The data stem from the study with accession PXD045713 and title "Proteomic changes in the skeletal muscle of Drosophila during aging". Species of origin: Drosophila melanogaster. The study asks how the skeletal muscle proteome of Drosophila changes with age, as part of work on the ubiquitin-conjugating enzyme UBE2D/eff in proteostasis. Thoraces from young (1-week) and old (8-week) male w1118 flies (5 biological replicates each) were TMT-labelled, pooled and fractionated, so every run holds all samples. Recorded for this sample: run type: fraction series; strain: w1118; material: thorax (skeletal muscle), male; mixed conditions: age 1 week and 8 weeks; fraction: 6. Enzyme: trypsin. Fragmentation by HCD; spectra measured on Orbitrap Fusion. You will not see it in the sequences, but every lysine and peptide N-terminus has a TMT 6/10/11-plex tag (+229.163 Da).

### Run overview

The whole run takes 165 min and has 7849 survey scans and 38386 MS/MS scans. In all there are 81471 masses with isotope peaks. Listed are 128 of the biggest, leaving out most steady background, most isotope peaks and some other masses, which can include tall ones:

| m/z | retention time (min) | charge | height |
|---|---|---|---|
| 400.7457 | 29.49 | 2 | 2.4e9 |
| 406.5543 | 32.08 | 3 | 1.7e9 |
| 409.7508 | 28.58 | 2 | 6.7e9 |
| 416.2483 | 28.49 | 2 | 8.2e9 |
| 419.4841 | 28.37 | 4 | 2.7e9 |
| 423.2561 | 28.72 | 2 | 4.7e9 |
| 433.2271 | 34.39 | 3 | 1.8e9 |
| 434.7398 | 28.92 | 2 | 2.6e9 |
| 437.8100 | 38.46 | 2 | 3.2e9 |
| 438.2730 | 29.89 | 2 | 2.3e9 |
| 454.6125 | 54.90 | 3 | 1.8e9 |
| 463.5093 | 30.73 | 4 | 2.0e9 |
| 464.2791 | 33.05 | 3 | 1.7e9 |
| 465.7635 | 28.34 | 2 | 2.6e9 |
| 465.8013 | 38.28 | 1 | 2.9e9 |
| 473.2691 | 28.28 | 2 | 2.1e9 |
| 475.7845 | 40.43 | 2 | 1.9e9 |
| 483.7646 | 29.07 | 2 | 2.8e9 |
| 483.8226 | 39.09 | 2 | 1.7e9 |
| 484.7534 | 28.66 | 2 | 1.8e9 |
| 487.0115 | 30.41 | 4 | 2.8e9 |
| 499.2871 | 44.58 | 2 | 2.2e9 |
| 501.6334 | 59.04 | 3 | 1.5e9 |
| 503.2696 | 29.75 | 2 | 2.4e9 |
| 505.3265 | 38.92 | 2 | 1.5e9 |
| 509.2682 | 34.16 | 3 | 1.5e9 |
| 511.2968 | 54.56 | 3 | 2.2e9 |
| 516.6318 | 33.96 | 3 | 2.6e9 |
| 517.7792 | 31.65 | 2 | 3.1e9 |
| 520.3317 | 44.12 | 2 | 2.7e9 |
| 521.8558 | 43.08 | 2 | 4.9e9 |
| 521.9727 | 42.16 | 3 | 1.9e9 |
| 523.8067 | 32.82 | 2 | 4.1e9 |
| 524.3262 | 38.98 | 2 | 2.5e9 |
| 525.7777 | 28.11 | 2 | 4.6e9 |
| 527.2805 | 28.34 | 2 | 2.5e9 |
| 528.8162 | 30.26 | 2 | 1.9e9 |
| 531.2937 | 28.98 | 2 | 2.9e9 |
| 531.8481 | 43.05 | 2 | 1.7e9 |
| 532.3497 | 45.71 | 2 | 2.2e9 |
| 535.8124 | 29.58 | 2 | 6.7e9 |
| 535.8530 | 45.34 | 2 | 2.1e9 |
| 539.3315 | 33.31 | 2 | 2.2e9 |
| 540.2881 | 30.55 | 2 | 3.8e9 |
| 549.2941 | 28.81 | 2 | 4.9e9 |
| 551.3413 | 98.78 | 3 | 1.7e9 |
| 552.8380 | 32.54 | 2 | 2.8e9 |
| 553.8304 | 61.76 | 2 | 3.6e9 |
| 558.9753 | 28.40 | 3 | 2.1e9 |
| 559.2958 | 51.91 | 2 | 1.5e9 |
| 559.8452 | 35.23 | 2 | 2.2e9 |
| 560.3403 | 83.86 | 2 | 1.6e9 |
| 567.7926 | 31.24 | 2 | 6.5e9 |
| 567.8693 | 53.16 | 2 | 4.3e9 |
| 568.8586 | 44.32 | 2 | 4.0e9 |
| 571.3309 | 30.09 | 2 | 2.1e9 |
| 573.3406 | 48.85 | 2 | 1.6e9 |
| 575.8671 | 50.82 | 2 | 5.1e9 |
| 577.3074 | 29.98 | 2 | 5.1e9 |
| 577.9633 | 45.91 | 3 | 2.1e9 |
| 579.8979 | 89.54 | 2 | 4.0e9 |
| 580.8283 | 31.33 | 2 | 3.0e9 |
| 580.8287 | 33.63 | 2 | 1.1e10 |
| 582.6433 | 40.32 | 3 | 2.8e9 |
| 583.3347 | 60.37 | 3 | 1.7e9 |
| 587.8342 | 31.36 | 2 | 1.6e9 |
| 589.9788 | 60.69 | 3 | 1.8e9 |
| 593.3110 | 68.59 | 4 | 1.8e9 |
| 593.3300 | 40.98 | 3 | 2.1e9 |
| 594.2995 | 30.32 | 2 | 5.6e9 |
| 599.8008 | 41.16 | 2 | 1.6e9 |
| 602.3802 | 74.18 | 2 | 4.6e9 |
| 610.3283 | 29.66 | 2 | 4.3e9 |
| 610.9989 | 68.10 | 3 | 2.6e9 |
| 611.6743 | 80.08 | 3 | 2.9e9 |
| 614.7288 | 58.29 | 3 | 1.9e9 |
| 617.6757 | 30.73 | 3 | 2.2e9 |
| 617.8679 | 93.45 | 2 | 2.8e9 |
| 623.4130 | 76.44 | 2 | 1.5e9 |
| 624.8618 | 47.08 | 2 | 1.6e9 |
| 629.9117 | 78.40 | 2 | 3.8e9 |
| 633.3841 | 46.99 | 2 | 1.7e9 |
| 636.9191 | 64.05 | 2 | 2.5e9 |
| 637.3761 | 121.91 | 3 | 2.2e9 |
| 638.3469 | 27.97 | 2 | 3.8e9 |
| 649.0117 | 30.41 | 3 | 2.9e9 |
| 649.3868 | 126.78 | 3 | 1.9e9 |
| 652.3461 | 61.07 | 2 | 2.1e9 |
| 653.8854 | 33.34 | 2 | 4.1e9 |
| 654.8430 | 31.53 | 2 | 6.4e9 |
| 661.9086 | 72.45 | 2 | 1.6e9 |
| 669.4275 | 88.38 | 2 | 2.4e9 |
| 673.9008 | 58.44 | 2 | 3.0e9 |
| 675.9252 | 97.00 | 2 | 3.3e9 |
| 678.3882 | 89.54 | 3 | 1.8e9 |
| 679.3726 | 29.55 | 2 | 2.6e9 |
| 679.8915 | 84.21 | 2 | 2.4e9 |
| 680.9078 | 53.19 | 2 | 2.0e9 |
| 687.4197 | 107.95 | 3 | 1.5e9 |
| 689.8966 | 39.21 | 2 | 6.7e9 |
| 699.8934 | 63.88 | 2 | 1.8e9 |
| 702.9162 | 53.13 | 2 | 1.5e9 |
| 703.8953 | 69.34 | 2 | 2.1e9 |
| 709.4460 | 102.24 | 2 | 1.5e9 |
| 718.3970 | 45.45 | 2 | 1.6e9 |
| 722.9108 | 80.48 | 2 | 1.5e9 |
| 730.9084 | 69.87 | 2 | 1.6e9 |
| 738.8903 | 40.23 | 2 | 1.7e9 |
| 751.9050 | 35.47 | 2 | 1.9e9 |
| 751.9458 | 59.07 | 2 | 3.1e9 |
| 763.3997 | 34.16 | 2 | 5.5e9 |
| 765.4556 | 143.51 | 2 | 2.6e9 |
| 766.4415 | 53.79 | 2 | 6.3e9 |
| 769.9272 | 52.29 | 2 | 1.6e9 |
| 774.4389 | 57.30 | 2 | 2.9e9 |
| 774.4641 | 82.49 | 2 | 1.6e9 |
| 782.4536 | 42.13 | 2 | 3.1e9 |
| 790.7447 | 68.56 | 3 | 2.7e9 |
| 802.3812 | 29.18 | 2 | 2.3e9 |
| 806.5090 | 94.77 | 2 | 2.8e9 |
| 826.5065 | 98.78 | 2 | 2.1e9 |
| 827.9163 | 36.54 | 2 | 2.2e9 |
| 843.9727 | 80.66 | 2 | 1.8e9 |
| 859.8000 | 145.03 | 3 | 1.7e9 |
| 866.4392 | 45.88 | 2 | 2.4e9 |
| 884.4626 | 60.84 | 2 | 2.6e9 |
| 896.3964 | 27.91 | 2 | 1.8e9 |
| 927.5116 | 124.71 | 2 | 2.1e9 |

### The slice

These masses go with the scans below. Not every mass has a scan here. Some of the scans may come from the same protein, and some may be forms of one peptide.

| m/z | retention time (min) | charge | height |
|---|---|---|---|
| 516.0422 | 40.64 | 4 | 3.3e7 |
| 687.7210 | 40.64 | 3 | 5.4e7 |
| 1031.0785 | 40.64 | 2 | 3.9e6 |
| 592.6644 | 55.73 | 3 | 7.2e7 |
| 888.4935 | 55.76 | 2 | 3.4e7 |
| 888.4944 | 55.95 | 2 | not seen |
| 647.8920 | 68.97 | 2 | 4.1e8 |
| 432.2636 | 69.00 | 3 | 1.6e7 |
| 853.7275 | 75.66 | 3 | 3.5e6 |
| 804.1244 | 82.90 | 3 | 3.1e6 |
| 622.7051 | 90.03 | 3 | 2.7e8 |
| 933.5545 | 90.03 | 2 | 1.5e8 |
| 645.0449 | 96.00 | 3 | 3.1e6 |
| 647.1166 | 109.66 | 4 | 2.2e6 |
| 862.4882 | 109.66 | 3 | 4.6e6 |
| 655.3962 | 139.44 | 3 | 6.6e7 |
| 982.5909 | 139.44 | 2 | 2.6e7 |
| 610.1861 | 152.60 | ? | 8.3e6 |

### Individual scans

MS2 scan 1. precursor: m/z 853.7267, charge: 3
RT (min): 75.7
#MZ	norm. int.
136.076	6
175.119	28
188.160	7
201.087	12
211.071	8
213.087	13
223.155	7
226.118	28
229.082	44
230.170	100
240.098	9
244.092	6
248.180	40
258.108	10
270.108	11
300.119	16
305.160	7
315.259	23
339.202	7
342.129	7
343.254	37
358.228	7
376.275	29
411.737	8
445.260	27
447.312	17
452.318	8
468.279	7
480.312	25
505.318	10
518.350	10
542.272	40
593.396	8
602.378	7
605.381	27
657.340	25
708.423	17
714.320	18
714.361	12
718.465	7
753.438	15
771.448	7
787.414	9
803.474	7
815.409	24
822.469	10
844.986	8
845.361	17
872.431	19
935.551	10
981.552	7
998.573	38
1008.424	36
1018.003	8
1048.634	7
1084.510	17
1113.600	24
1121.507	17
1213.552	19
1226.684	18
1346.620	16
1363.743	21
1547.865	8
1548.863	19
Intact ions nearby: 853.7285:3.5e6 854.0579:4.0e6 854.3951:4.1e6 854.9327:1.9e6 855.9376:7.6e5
Identified fragments:
y1 +R 175.119
y4 +GYF 542.272
y6 +GD 714.320
y7 +M 845.361
y8 +Y 1008.424
y9 +I 1121.507
y11 +PQ 1346.620
b2 +TN 445.260
b4 +PD 657.340
b5 +G 714.361
b6 +T 815.409
b7 +G 872.431
b9 +PD 1084.510
b10 +E 1213.552
y2-NH3 305.160
a6 787.414
int. PDG 270.108
int. PQI 339.202
int. PDE 342.129
immonium Y 136.076
tag ion 230.170
Candidates:
#1 TNPDGTGPDEPQIYMGDGYFR - almost certain, 99%

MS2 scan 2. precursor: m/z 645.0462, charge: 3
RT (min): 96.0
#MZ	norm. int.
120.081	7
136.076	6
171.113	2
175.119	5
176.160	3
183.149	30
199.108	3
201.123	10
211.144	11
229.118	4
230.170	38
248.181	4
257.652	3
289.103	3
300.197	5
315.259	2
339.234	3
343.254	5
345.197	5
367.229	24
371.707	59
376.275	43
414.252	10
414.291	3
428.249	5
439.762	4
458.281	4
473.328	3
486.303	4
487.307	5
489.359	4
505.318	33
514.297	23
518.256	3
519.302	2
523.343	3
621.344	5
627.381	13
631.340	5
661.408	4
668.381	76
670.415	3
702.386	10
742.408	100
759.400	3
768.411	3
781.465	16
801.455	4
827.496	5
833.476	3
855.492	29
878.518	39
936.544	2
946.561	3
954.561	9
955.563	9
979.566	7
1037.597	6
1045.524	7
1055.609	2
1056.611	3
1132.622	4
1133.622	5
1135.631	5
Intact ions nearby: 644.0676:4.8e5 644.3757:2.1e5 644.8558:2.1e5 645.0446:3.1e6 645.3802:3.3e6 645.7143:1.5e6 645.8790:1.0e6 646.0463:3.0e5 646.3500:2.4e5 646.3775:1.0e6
Identified fragments:
y1 +K 376.275
y2 +E 505.318
y3 +Y 668.381
y4 +I 781.465
y5 +P 878.518
y5++ 439.762
y6 +T 979.566
b1 +H 367.229
b2 +F 514.297
b2++ 257.652
b3 +I 627.381
b4 +D 742.408
b4++ 371.707
b5 +I 855.492
b5++ 428.249
b6 +V 954.561
b7 +T 1055.609
y2-H2O 487.307
b6-H2O 936.544
b7-H2O 1037.597
b7-H2O++ 519.302
a1 339.234
a2 486.303
a5 827.496
int. TP-CO 171.113
int. PI-CO 183.149
int. TP 199.108
int. VT 201.123
int. PI 211.144
int. ID 229.118
immonium F 120.081
immonium Y 136.076
tag ion 230.170
b6 iso1 955.563
b7 iso1 1056.611
Candidates:
#1 HFIDIVTPIYEK - almost certain, 99%

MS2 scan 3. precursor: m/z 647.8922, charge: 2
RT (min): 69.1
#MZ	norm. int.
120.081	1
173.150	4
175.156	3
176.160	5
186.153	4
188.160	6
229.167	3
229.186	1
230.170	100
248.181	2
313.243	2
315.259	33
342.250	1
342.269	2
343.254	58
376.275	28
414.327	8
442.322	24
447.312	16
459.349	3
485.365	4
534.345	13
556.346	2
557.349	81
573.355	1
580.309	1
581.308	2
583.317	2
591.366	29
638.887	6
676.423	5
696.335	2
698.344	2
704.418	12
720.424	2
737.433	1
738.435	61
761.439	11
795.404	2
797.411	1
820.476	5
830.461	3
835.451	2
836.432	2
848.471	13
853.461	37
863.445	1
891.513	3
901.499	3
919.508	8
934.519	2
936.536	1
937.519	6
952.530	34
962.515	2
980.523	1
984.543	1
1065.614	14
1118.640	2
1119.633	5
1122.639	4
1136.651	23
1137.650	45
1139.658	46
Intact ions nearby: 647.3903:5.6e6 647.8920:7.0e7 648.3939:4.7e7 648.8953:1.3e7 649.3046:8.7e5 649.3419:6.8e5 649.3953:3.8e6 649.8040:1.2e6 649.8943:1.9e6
Identified fragments:
y1 +K 376.275
y2 +A 447.312
y3 +S 534.345
y4 +G 591.366
y5 +F 738.435
y6 +D 853.461
y7 +V 952.530
b1 +L 343.254
b2 +V 442.322
b3 +D 557.349
b4 +F 704.418
b5 +G 761.439
b6 +S 848.471
b7 +A 919.508
y4-H2O 573.355
y5-H2O 720.424
y6-H2O 835.451
y6-NH3 836.432
y7-H2O 934.519
b6-H2O 830.461
b7-H2O 901.499
a1 315.259
a2 414.327
a4 676.423
a6 820.476
a7 891.513
prec-H2O++ 638.887
immonium F 120.081
tag ion 230.170
Candidates:
#1 LVDFGSAK - almost certain, 99%

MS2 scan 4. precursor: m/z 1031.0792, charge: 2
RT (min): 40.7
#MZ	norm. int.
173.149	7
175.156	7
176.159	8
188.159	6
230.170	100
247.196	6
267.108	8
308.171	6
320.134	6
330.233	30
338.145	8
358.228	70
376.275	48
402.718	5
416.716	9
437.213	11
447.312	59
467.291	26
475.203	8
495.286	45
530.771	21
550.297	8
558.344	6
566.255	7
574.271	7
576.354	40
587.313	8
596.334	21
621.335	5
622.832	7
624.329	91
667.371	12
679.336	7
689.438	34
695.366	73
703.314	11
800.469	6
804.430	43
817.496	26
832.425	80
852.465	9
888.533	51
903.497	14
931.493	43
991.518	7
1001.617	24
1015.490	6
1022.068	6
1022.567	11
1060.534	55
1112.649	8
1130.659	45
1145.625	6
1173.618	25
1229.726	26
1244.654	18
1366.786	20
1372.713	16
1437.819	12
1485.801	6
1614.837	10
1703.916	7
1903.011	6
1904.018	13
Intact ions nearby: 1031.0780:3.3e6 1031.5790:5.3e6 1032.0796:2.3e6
Identified fragments:
y1 +K 376.275
y2 +A 447.312
y3 +E 576.354
y4 +L 689.438
y5 +Q 817.496
y6 +A 888.533
y7 +I 1001.617
y8 +E 1130.659
y9 +V 1229.726
y10 +H 1366.786
y11 +A 1437.819
y13 +HE 1703.916
y13++ 852.465
b1 +Q 358.228
b2 +H 495.286
b3 +E 624.329
b4 +A 695.366
b5 +H 832.425
b6 +V 931.493
b7 +E 1060.534
b7++ 530.771
b8 +I 1173.618
b8++ 587.313
b9 +A 1244.654
b9++ 622.832
b10 +Q 1372.713
b11 +L 1485.801
b12 +E 1614.837
y3-H2O 558.344
y5-NH3 800.469
y8-H2O 1112.649
a1 330.233
a2 467.291
a3 596.334
a4 667.371
a5 804.430
a6 903.497
a8 1145.625
prec-H2O++ 1022.068
prec-NH3++ 1022.567
int. HE 267.108
int. AHV 308.171
int. HEA-H2O 320.134
int. HEA 338.145
int. EAHV 437.213
int. HEAH 475.203
tag ion 230.170
Candidates:
#1 QHEAHVEIAQLEAK - almost certain, 99%

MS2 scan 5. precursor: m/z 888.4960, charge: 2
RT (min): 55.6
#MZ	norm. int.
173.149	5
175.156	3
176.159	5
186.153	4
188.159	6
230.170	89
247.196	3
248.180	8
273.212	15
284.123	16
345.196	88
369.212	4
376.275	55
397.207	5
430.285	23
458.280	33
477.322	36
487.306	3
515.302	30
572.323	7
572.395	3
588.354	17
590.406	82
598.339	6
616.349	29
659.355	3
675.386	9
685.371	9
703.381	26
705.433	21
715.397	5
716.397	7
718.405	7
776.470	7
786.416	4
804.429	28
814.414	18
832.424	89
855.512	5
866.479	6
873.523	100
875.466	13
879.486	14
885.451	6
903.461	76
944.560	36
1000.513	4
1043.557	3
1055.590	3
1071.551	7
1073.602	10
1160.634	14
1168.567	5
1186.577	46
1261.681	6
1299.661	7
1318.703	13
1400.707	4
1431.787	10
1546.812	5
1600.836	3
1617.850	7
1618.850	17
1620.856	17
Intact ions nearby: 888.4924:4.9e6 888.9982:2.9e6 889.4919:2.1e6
Identified fragments:
y1 +K 376.275
y2 +T 477.322
y3 +L 590.406
y4 +D 705.433
y5 +A 776.470
y6 +P 873.523
y7 +A 944.560
y8 +E 1073.602
y9 +S 1160.634
y10 +T 1261.681
y11 +G 1318.703
y12 +L 1431.787
y12++ 716.397
b1 +D 345.196
b2 +L 458.280
b3 +G 515.302
b4 +T 616.349
b5 +S 703.381
b6 +E 832.424
b7 +A 903.461
b8 +P 1000.513
b9 +A 1071.551
b10 +D 1186.577
b11 +L 1299.661
b12 +T 1400.707
y3-H2O 572.395
y6-H2O 855.512
y8-H2O 1055.590
b4-H2O 598.339
b5-H2O 685.371
b6-H2O 814.414
b7-H2O 885.451
b10-H2O 1168.567
a2 430.285
a3 487.306
a4 588.354
a5 675.386
a6 804.429
a7 875.466
a9 1043.557
prec-H2O++ 879.486
int. PAD 284.123
int. PADL 397.207
tag ion 230.170
Candidates:
#1 DLGTSEAPADLTK - almost certain, 99%

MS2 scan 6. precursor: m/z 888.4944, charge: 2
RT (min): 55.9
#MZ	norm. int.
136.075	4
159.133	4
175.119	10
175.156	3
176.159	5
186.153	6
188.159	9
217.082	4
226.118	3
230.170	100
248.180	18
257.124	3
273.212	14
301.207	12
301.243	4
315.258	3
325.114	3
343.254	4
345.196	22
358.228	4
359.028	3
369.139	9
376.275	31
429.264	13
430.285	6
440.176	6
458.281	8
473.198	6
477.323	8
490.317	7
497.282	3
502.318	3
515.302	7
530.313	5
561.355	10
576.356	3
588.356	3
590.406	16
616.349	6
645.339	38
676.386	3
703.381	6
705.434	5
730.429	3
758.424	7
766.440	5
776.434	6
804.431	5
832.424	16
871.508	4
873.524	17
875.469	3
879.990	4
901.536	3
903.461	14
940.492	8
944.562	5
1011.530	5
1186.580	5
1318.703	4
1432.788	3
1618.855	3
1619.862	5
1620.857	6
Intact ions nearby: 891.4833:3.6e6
The same precursor as scan 5 and at about the same time. Recurring here: that scan's b10, y1, y2, y3, y4, y6, y7 and y11.
Identified fragments:
y1 +K 376.275
y2 +T 477.323
y3 +L 590.406
y4 +D 705.434
y6 +PA 873.524
y7 +A 944.562
y11 1318.703
b1 +D 345.196
b2 +L 458.281
b3 +G 515.302
b4 +T 616.349
b5 +S 703.381
b6 +E 832.424
b7 +A 903.461
b10 +PAD 1186.580
a2 430.285
a4 588.356
a6 804.431
a7 875.469
tag ion 230.170
Candidates:
#1 DLGTSEAPADLTK - almost certain, 99%

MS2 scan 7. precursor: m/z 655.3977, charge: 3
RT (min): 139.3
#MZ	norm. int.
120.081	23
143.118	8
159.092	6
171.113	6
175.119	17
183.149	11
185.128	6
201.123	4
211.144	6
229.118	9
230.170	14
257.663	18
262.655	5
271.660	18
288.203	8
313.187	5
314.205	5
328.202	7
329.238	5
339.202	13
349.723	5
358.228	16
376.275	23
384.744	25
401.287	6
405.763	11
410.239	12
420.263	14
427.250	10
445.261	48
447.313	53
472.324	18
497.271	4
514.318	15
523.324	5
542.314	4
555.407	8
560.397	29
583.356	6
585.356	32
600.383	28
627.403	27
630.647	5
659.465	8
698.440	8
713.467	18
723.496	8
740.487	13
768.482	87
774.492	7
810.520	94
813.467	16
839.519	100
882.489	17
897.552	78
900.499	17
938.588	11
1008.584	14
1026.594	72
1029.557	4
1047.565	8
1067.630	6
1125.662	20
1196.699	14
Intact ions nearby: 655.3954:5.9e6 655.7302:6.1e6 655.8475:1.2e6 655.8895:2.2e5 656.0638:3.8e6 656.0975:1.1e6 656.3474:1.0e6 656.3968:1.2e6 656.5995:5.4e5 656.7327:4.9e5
Identified fragments:
y1 +R 175.119
y2 +L 288.203
y3 +I 401.287
y4 +A 472.324
y5 +Q 600.383
y6 +L 713.467
y7 +P 810.520
y7++ 405.763
y8 +S 897.552
y9 +E 1026.594
y10 +V 1125.662
y11 +A 1196.699
b1 +Q 358.228
b2 +S 445.261
b3 +P 542.314
b5 +IL 768.482
b6 +A 839.519
b7 +V 938.588
b8 +E 1067.630
y5-NH3 583.356
y9-H2O 1008.584
b2-H2O 427.250
a3 514.318
a5 740.487
int. AV-CO 143.118
int. AV 171.113
int. PI-CO 183.149
int. LA 185.128
int. VE-CO 201.123
int. PI 211.144
int. VE 229.118
int. LQA 313.187
int. PLQ 339.202
int. PLQA 410.239
int. PLQAI 523.324
tag ion 230.170
Candidates:
#1 QSPILAVESPLQAILR - almost certain, 99%

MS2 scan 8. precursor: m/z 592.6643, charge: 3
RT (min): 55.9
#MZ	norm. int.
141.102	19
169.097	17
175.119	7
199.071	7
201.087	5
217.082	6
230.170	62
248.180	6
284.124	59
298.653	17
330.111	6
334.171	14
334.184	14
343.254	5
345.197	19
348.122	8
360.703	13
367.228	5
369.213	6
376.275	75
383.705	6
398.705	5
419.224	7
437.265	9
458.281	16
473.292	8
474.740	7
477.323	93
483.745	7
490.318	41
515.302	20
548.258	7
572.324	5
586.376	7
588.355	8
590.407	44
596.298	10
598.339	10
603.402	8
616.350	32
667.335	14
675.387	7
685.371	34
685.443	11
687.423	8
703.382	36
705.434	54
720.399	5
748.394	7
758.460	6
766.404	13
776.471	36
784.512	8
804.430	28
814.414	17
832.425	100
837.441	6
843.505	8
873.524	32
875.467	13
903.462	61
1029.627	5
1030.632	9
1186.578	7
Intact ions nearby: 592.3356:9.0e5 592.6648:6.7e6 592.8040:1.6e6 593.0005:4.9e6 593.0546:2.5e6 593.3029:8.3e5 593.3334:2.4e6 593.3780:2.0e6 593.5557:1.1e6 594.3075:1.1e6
Same neutral mass as scan 6, in a different charge state and at about the same time. Recurring here: that scan's b6, b7, b10, y1, y2, y3, y4 and y6.
Identified fragments:
y1 +K 376.275
y2 +T 477.323
y3 +L 590.407
y4 +D 705.434
y5 +A 776.471
y6 +P 873.524
y6++ 437.265
b1 +D 345.197
b2 +L 458.281
b3 +G 515.302
b4 +T 616.350
b5 +S 703.382
b6 +E 832.425
b7 +A 903.462
b10 +PAD 1186.578
y4-H2O 687.423
y5-H2O 758.460
b4-H2O 598.339
b5-H2O 685.371
b6-H2O 814.414
a4 588.355
a5 675.387
a6 804.430
a7 875.467
int. AP-CO 141.102
int. AP 169.097
int. SE-H2O 199.071
int. EA 201.087
int. SE 217.082
int. PAD 284.124
tag ion 230.170
Candidates:
#1 DLGTSEAPADLTK - almost certain, 99%

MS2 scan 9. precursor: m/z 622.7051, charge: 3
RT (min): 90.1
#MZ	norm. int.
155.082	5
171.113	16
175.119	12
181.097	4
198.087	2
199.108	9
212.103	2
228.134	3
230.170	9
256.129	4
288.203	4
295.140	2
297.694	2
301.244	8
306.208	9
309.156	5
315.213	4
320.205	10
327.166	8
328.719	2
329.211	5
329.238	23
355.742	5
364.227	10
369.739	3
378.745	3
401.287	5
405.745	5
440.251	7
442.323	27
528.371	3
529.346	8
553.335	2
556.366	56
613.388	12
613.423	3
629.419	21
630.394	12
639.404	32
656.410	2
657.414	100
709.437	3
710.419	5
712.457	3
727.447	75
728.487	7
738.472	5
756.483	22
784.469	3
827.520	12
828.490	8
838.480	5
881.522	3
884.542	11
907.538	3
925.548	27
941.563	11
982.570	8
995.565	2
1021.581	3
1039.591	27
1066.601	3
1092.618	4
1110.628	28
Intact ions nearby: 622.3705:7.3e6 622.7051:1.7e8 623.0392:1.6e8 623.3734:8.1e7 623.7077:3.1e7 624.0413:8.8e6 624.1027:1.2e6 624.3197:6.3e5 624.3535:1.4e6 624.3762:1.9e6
Identified fragments:
y1 +R 175.119
y2 +L 288.203
y3 +L 401.287
y4 +Q 529.346
y5 +T 630.394
y6 +P 727.447
y6++ 364.227
y7 +T 828.490
y8 +P 925.548
y9 +G 982.570
y10 +G 1039.591
y11 +A 1110.628
b1 +V 329.238
b2 +L 442.323
b3 +N 556.366
b4 +T 657.414
b5 +V 756.483
b6 +A 827.520
b7 +G 884.542
b8 +G 941.563
y6-H2O 709.437
y6-NH3 710.419
y7-H2O++ 405.745
y8-H2O 907.538
y11-H2O 1092.618
b4-H2O 639.404
b5-H2O 738.472
b9-NH3 1021.581
a1 301.244
a3 528.371
a4 629.419
a5 728.487
int. GP 155.082
int. VA 171.113
int. PT-H2O 181.097
int. PT 199.108
int. GGP 212.103
int. LN 228.134
int. GPT 256.129
int. PTQ-H2O 309.156
int. PTQ 327.166
int. PTQL 440.251
int. PTQLL 553.335
tag ion 230.170
Candidates:
#1 VLNTVAGGPTPTQLLR - almost certain, 99%

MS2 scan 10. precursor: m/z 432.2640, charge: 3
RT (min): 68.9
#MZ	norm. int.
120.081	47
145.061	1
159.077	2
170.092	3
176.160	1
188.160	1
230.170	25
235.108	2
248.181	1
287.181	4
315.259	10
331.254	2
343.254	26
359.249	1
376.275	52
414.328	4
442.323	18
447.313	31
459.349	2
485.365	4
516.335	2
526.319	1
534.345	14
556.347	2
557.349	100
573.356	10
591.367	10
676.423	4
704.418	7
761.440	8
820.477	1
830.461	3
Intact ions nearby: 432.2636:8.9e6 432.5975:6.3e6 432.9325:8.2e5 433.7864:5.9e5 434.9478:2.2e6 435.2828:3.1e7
Same neutral mass as scan 3, in a different charge state and at about the same time. The peaks in common include that scan's b2, b3, b4, b5, y1, y2, y3 and y4.
Identified fragments:
y1 +K 376.275
y2 +A 447.313
y3 +S 534.345
y4 +G 591.367
b1 +L 343.254
b2 +V 442.323
b3 +D 557.349
b4 +F 704.418
b5 +G 761.440
y1-NH3 359.249
y3-H2O 516.335
y4-H2O 573.356
y4-H2O++ 287.181
b6-H2O 830.461
a1 315.259
a2 414.328
a4 676.423
int. GS 145.061
int. SA 159.077
immonium F 120.081
tag ion 230.170
Candidates:
#1 LVDFGSAK - almost certain, 99%

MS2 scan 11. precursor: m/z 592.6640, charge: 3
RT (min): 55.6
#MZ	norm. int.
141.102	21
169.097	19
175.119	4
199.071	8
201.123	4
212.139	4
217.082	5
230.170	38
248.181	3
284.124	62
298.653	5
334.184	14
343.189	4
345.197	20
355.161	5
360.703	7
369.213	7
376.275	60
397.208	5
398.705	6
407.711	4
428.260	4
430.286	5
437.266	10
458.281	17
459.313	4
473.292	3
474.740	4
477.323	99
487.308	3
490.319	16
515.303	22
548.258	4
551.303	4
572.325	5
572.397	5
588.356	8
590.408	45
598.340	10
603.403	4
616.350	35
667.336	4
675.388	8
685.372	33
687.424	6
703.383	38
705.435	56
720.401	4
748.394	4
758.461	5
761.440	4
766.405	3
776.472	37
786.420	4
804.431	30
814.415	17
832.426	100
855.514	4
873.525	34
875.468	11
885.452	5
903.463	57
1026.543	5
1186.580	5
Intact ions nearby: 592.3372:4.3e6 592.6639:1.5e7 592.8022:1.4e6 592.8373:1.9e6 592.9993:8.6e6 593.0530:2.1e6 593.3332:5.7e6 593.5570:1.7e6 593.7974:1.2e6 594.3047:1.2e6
The same precursor as scan 8 and at about the same time. Recurring here: scan 8's b10, y1, y2, y3, y4, y5, y6 and y6++.
Identified fragments:
y1 +K 376.275
y2 +T 477.323
y3 +L 590.408
y4 +D 705.435
y5 +A 776.472
y6 +P 873.525
y6++ 437.266
b1 +D 345.197
b2 +L 458.281
b3 +G 515.303
b4 +T 616.350
b5 +S 703.383
b6 +E 832.426
b7 +A 903.463
b10 +PAD 1186.580
y2-H2O 459.313
y3-H2O 572.397
y4-H2O 687.424
y5-H2O 758.461
y6-H2O 855.514
y6-H2O++ 428.260
b4-H2O 598.340
b5-H2O 685.372
b6-H2O 814.415
b7-H2O 885.452
a2 430.286
a3 487.308
a4 588.356
a5 675.388
a6 804.431
a7 875.468
int. AP-CO 141.102
int. AP 169.097
int. SE-H2O 199.071
int. SE 217.082
int. PAD 284.124
int. APAD 355.161
int. PADL 397.208
tag ion 230.170
Candidates:
#1 DLGTSEAPADLTK - almost certain, 99%

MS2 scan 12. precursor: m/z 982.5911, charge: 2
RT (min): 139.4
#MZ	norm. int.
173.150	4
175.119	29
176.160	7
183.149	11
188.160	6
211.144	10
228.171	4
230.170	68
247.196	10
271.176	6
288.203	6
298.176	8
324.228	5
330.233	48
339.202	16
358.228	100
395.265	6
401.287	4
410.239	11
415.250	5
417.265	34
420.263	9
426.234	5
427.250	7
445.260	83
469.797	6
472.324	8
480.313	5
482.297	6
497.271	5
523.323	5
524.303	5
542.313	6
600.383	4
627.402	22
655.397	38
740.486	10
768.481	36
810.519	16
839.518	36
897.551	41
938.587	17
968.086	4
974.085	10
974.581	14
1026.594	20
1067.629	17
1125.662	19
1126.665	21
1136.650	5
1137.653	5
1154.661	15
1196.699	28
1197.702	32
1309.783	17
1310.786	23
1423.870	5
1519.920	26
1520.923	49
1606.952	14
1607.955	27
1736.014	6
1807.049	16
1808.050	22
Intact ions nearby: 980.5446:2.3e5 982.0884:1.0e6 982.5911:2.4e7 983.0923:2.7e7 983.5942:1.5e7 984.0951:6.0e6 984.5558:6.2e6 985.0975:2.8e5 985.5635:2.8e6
Same neutral mass as scan 7, at another charge and at about the same time. Recurring here: scan 7's y3, y4, y5, y7, y8, y9, y10 and y11.
Identified fragments:
y1 +R 175.119
y2 +L 288.203
y3 +I 401.287
y4 +A 472.324
y5 +Q 600.383
y7 +PL 810.519
y8 +S 897.551
y9 +E 1026.594
y10 +V 1125.662
y11 +A 1196.699
y12 +L 1309.783
y14 +PI 1519.920
y15 +S 1606.952
b1 +Q 358.228
b2 +S 445.260
b3 +P 542.313
b4 +I 655.397
b5 +L 768.481
b6 +A 839.518
b7 +V 938.587
b8 +E 1067.629
b9 +S 1154.661
y2-NH3 271.176
b2-H2O 427.250
b3-H2O 524.303
b9-H2O 1136.650
a1 330.233
a2 417.265
a4 627.402
a5 740.486
a9 1126.665
prec-NH3++ 974.085
int. PI-CO 183.149
int. PI 211.144
int. SPI 298.176
int. PIL 324.228
int. PLQ 339.202
int. PILA 395.265
int. PLQA 410.239
int. SPLQ 426.234
int. PLQAI 523.323
tag ion 230.170
prec-NH3++ iso1 974.581
b9-H2O iso1 1137.653
y11 iso1 1197.702
y12 iso1 1310.786
y15 iso1 1607.955
Candidates:
#1 QSPILAVESPLQAILR - almost certain, 99%

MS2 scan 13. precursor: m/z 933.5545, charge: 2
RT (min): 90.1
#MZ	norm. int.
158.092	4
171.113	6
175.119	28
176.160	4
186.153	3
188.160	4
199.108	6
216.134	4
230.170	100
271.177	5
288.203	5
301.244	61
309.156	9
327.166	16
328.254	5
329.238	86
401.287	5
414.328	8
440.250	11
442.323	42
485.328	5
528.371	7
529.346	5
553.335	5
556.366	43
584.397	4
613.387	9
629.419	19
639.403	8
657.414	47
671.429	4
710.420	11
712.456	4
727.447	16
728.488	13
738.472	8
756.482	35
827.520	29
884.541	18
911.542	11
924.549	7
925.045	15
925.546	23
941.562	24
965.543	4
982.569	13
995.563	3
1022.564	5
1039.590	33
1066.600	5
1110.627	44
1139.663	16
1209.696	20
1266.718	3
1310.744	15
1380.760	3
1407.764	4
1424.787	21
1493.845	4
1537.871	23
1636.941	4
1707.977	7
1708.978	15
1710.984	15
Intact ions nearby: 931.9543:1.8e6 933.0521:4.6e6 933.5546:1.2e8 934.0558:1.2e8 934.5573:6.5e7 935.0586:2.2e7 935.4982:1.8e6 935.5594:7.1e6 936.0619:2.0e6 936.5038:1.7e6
The same neutral mass as scan 9, at another charge and at about the same time. The peaks in common include that scan's y2, y3, y4, y6, y8, y9, y10 and y11.
Identified fragments:
y1 +R 175.119
y2 +L 288.203
y3 +L 401.287
y4 +Q 529.346
y6 +PT 727.447
y8 +PT 925.546
y9 +G 982.569
y10 +G 1039.590
y11 +A 1110.627
y12 +V 1209.696
y13 +T 1310.744
y14 +N 1424.787
y15 +L 1537.871
b1 +V 329.238
b2 +L 442.323
b3 +N 556.366
b4 +T 657.414
b5 +V 756.482
b6 +A 827.520
b7 +G 884.541
b8 +G 941.562
b10 +PT 1139.663
y1-NH3 158.092
y2-NH3 271.177
y6-NH3 710.420
y9-NH3 965.543
y10-NH3 1022.564
y14-NH3 1407.764
b4-H2O 639.403
b5-H2O 738.472
a1 301.244
a2 414.328
a3 528.371
a4 629.419
a5 728.488
prec-H2O++ 924.549
prec-NH3++ 925.045
int. VA 171.113
int. PT 199.108
int. PTQ-H2O 309.156
int. PTQ 327.166
int. PTQL 440.250
int. PTQLL 553.335
tag ion 230.170
Candidates:
#1 VLNTVAGGPTPTQLLR - almost certain, 99%

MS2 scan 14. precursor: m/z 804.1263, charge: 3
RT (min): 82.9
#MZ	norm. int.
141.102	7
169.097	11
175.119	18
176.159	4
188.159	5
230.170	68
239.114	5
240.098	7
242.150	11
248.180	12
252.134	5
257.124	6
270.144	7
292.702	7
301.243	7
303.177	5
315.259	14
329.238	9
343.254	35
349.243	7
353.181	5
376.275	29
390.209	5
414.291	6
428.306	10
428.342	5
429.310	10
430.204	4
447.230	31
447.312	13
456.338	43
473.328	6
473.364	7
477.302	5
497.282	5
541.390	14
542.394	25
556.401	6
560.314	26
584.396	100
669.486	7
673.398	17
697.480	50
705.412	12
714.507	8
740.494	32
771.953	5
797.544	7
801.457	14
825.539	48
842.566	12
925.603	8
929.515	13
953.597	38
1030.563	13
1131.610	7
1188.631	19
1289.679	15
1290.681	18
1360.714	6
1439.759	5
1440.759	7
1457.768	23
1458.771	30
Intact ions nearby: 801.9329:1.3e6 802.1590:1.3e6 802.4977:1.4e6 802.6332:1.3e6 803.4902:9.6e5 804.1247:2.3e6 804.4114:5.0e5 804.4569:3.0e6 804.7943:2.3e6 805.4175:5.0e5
Identified fragments:
y1 +R 175.119
y3 +GA 303.177
y4 +S 390.209
y5 +G 447.230
y6 +I 560.314
y7 +I 673.398
y8 +Q 801.457
y9 +Q 929.515
y10 +T 1030.563
y11 +T 1131.610
y12 +G 1188.631
y13 +T 1289.679
y14 +A 1360.714
y15 +P 1457.768
b1 +I 343.254
b2 +I 456.338
b3 +Q 584.396
b4 +L 697.480
b5 +Q 825.539
b6 +Q 953.597
y5-NH3 430.204
y15-H2O 1439.759
a1 315.259
a2 428.342
a3 556.401
a4 669.486
a5 797.544
a6 925.603
int. PA-CO 141.102
int. PA 169.097
int. IQ 242.150
int. PAT-H2O 252.134
int. QQ 257.124
int. PAT 270.144
tag ion 230.170
y13 iso1 1290.681
y15-H2O iso1 1440.759
y15 iso1 1458.771
Candidates:
#1 IIQLQQPATGTTQQIIGSGAR - almost certain, 99%

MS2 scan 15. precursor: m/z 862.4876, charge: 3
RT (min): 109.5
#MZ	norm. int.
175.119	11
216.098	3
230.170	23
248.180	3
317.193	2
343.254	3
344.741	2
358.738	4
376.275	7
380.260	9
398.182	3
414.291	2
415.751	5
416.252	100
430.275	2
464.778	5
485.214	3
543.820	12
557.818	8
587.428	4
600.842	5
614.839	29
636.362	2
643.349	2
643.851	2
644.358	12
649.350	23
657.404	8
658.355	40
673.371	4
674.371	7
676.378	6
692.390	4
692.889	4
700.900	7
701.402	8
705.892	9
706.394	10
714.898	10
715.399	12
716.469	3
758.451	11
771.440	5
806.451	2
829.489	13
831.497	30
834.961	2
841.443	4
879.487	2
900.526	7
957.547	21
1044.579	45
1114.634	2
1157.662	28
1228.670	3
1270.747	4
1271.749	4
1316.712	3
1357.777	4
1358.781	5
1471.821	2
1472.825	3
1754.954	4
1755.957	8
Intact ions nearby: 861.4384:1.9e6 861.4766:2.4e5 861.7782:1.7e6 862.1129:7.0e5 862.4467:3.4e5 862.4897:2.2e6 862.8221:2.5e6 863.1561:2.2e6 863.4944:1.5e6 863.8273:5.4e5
Identified fragments:
y1 +R 175.119
y3 +AA 317.193
y4 +L 430.275
y7 +GGI 657.404
y8 +T 758.451
y9 +A 829.489
y10 +A 900.526
y11 +G 957.547
y12 +S 1044.579
y13 +I 1157.662
y14 +I 1270.747
y15 +S 1357.777
y16 +N 1471.821
y18 +PW 1754.954
b1 +K 587.428
b2 +E 716.469
b2++ 358.738
b3 +D 831.497
b3++ 416.252
b4++ +P 464.778
b5 +W 1114.634
b5++ 557.818
b6 +N 1228.670
b6++ 614.839
b7++ +S 658.355
b8++ +I 714.898
b9++ +I 771.440
b7-H2O++ 649.350
b8-H2O++ 705.892
int. SGA 216.098
int. PWN 398.182
int. PWNS 485.214
tag ion 230.170
b8-H2O++ iso1 706.394
b8++ iso1 715.399
y14 iso1 1271.749
y15 iso1 1358.781
y16 iso1 1472.825
Candidates:
#1 KEDPWNSIISGAATGGILAAR - almost certain, 99%

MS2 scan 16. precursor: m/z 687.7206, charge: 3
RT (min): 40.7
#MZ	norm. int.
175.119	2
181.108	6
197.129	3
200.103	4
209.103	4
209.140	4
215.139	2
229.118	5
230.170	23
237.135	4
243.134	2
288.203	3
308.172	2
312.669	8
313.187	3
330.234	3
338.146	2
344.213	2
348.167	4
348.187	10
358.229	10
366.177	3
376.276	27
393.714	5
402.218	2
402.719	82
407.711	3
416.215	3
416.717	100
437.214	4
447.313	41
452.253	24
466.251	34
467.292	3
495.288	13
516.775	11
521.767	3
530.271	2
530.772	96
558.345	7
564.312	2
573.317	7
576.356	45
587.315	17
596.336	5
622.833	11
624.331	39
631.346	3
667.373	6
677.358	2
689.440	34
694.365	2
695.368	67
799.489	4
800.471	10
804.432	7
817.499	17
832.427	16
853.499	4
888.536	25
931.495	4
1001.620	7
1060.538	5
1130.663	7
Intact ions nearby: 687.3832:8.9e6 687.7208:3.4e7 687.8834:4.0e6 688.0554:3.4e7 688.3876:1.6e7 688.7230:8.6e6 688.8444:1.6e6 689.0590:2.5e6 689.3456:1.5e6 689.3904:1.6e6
The same neutral mass as scan 4, in a different charge state and at about the same time. Recurring here: scan 4's y1, y2, y3, y4, y5, y6, y7 and y8.
Identified fragments:
y1 +K 376.276
y2 +A 447.313
y3 +E 576.356
y4 +L 689.440
y5 +Q 817.499
y6 +A 888.536
y7 +I 1001.620
y8 +E 1130.663
b1 +Q 358.229
b2 +H 495.288
b3 +E 624.331
b3++ 312.669
b4 +A 695.368
b4++ 348.187
b5 +H 832.427
b5++ 416.717
b6 +V 931.495
b6++ 466.251
b7 +E 1060.538
b7++ 530.772
b8++ +I 587.315
b9++ +A 622.833
y3-H2O 558.345
y5-H2O 799.489
y5-NH3 800.471
b4-H2O 677.358
b5-H2O++ 407.711
b7-H2O++ 521.767
a1 330.234
a2 467.292
a3 596.336
a4 667.373
a5 804.432
int. AH-CO 181.108
int. AQ 200.103
int. AH 209.103
int. HV-CO 209.140
int. EI-CO 215.139
int. VE 229.118
int. HV 237.135
int. EI 243.134
int. AHV 308.172
int. IAQ 313.187
int. HEA 338.146
int. HVE-H2O 348.167
int. HVE 366.177
int. EAHV 437.214
tag ion 230.170
Candidates:
#1 QHEAHVEIAQLEAK - almost certain, 99%

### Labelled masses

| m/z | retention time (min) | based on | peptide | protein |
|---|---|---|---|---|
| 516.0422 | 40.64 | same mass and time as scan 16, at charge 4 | QHEAHVEIAQLEAK | Uncharacterized protein, isoform M (M9PF57) |
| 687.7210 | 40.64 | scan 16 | QHEAHVEIAQLEAK | Uncharacterized protein, isoform M (M9PF57) |
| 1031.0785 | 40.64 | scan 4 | QHEAHVEIAQLEAK | Uncharacterized protein, isoform M (M9PF57) |
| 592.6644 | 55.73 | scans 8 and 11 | DLGTSEAPADLTK | Uncharacterized protein, isoform M (M9PF57) |
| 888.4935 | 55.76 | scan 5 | DLGTSEAPADLTK | Uncharacterized protein, isoform M (M9PF57) |
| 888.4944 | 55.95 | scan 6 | DLGTSEAPADLTK | Uncharacterized protein, isoform M (M9PF57) |
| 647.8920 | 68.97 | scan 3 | LVDFGSAK | Obsc |
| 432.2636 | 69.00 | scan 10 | LVDFGSAK | Obsc |
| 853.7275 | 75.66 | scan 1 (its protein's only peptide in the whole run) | TNPDGTGPDEPQIYMGDGYFR | Uncharacterized protein (A8JNV2) (rests on one peptide) |
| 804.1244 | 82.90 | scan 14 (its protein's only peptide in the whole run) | IIQLQQPATGTTQQIIGSGAR | Sap130 (rests on one peptide) |
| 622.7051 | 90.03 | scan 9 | VLNTVAGGPTPTQLLR | Obsc |
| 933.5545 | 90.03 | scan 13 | VLNTVAGGPTPTQLLR | Obsc |
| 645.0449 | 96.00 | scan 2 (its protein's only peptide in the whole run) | HFIDIVTPIYEK | Cyp6a22 (rests on one peptide) |
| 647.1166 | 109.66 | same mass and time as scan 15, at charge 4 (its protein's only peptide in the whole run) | KEDPWNSIISGAATGGILAAR | MIP28909p (E8NH43) (rests on one peptide) |
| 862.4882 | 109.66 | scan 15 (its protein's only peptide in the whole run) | KEDPWNSIISGAATGGILAAR | MIP28909p (E8NH43) (rests on one peptide) |
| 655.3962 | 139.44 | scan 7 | QSPILAVESPLQAILR | Uncharacterized protein, isoform M (M9PF57) |
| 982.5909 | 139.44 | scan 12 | QSPILAVESPLQAILR | Uncharacterized protein, isoform M (M9PF57) |
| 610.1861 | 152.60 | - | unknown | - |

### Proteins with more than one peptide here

- Scans 3, 9, 10 and 13: 2 peptides of Protein Obscurin (Obsc, A8DYP0). These scans cover residues 4036-4043 and 4191-4206 of its 4218 residues.
- Scans 4, 5, 6, 7, 8, 11, 12 and 16: 3 peptides of Uncharacterized protein, isoform M (CG8154, M9PF57). These scans cover residues 516-529, 609-624 and 816-828 of its 1385 residues.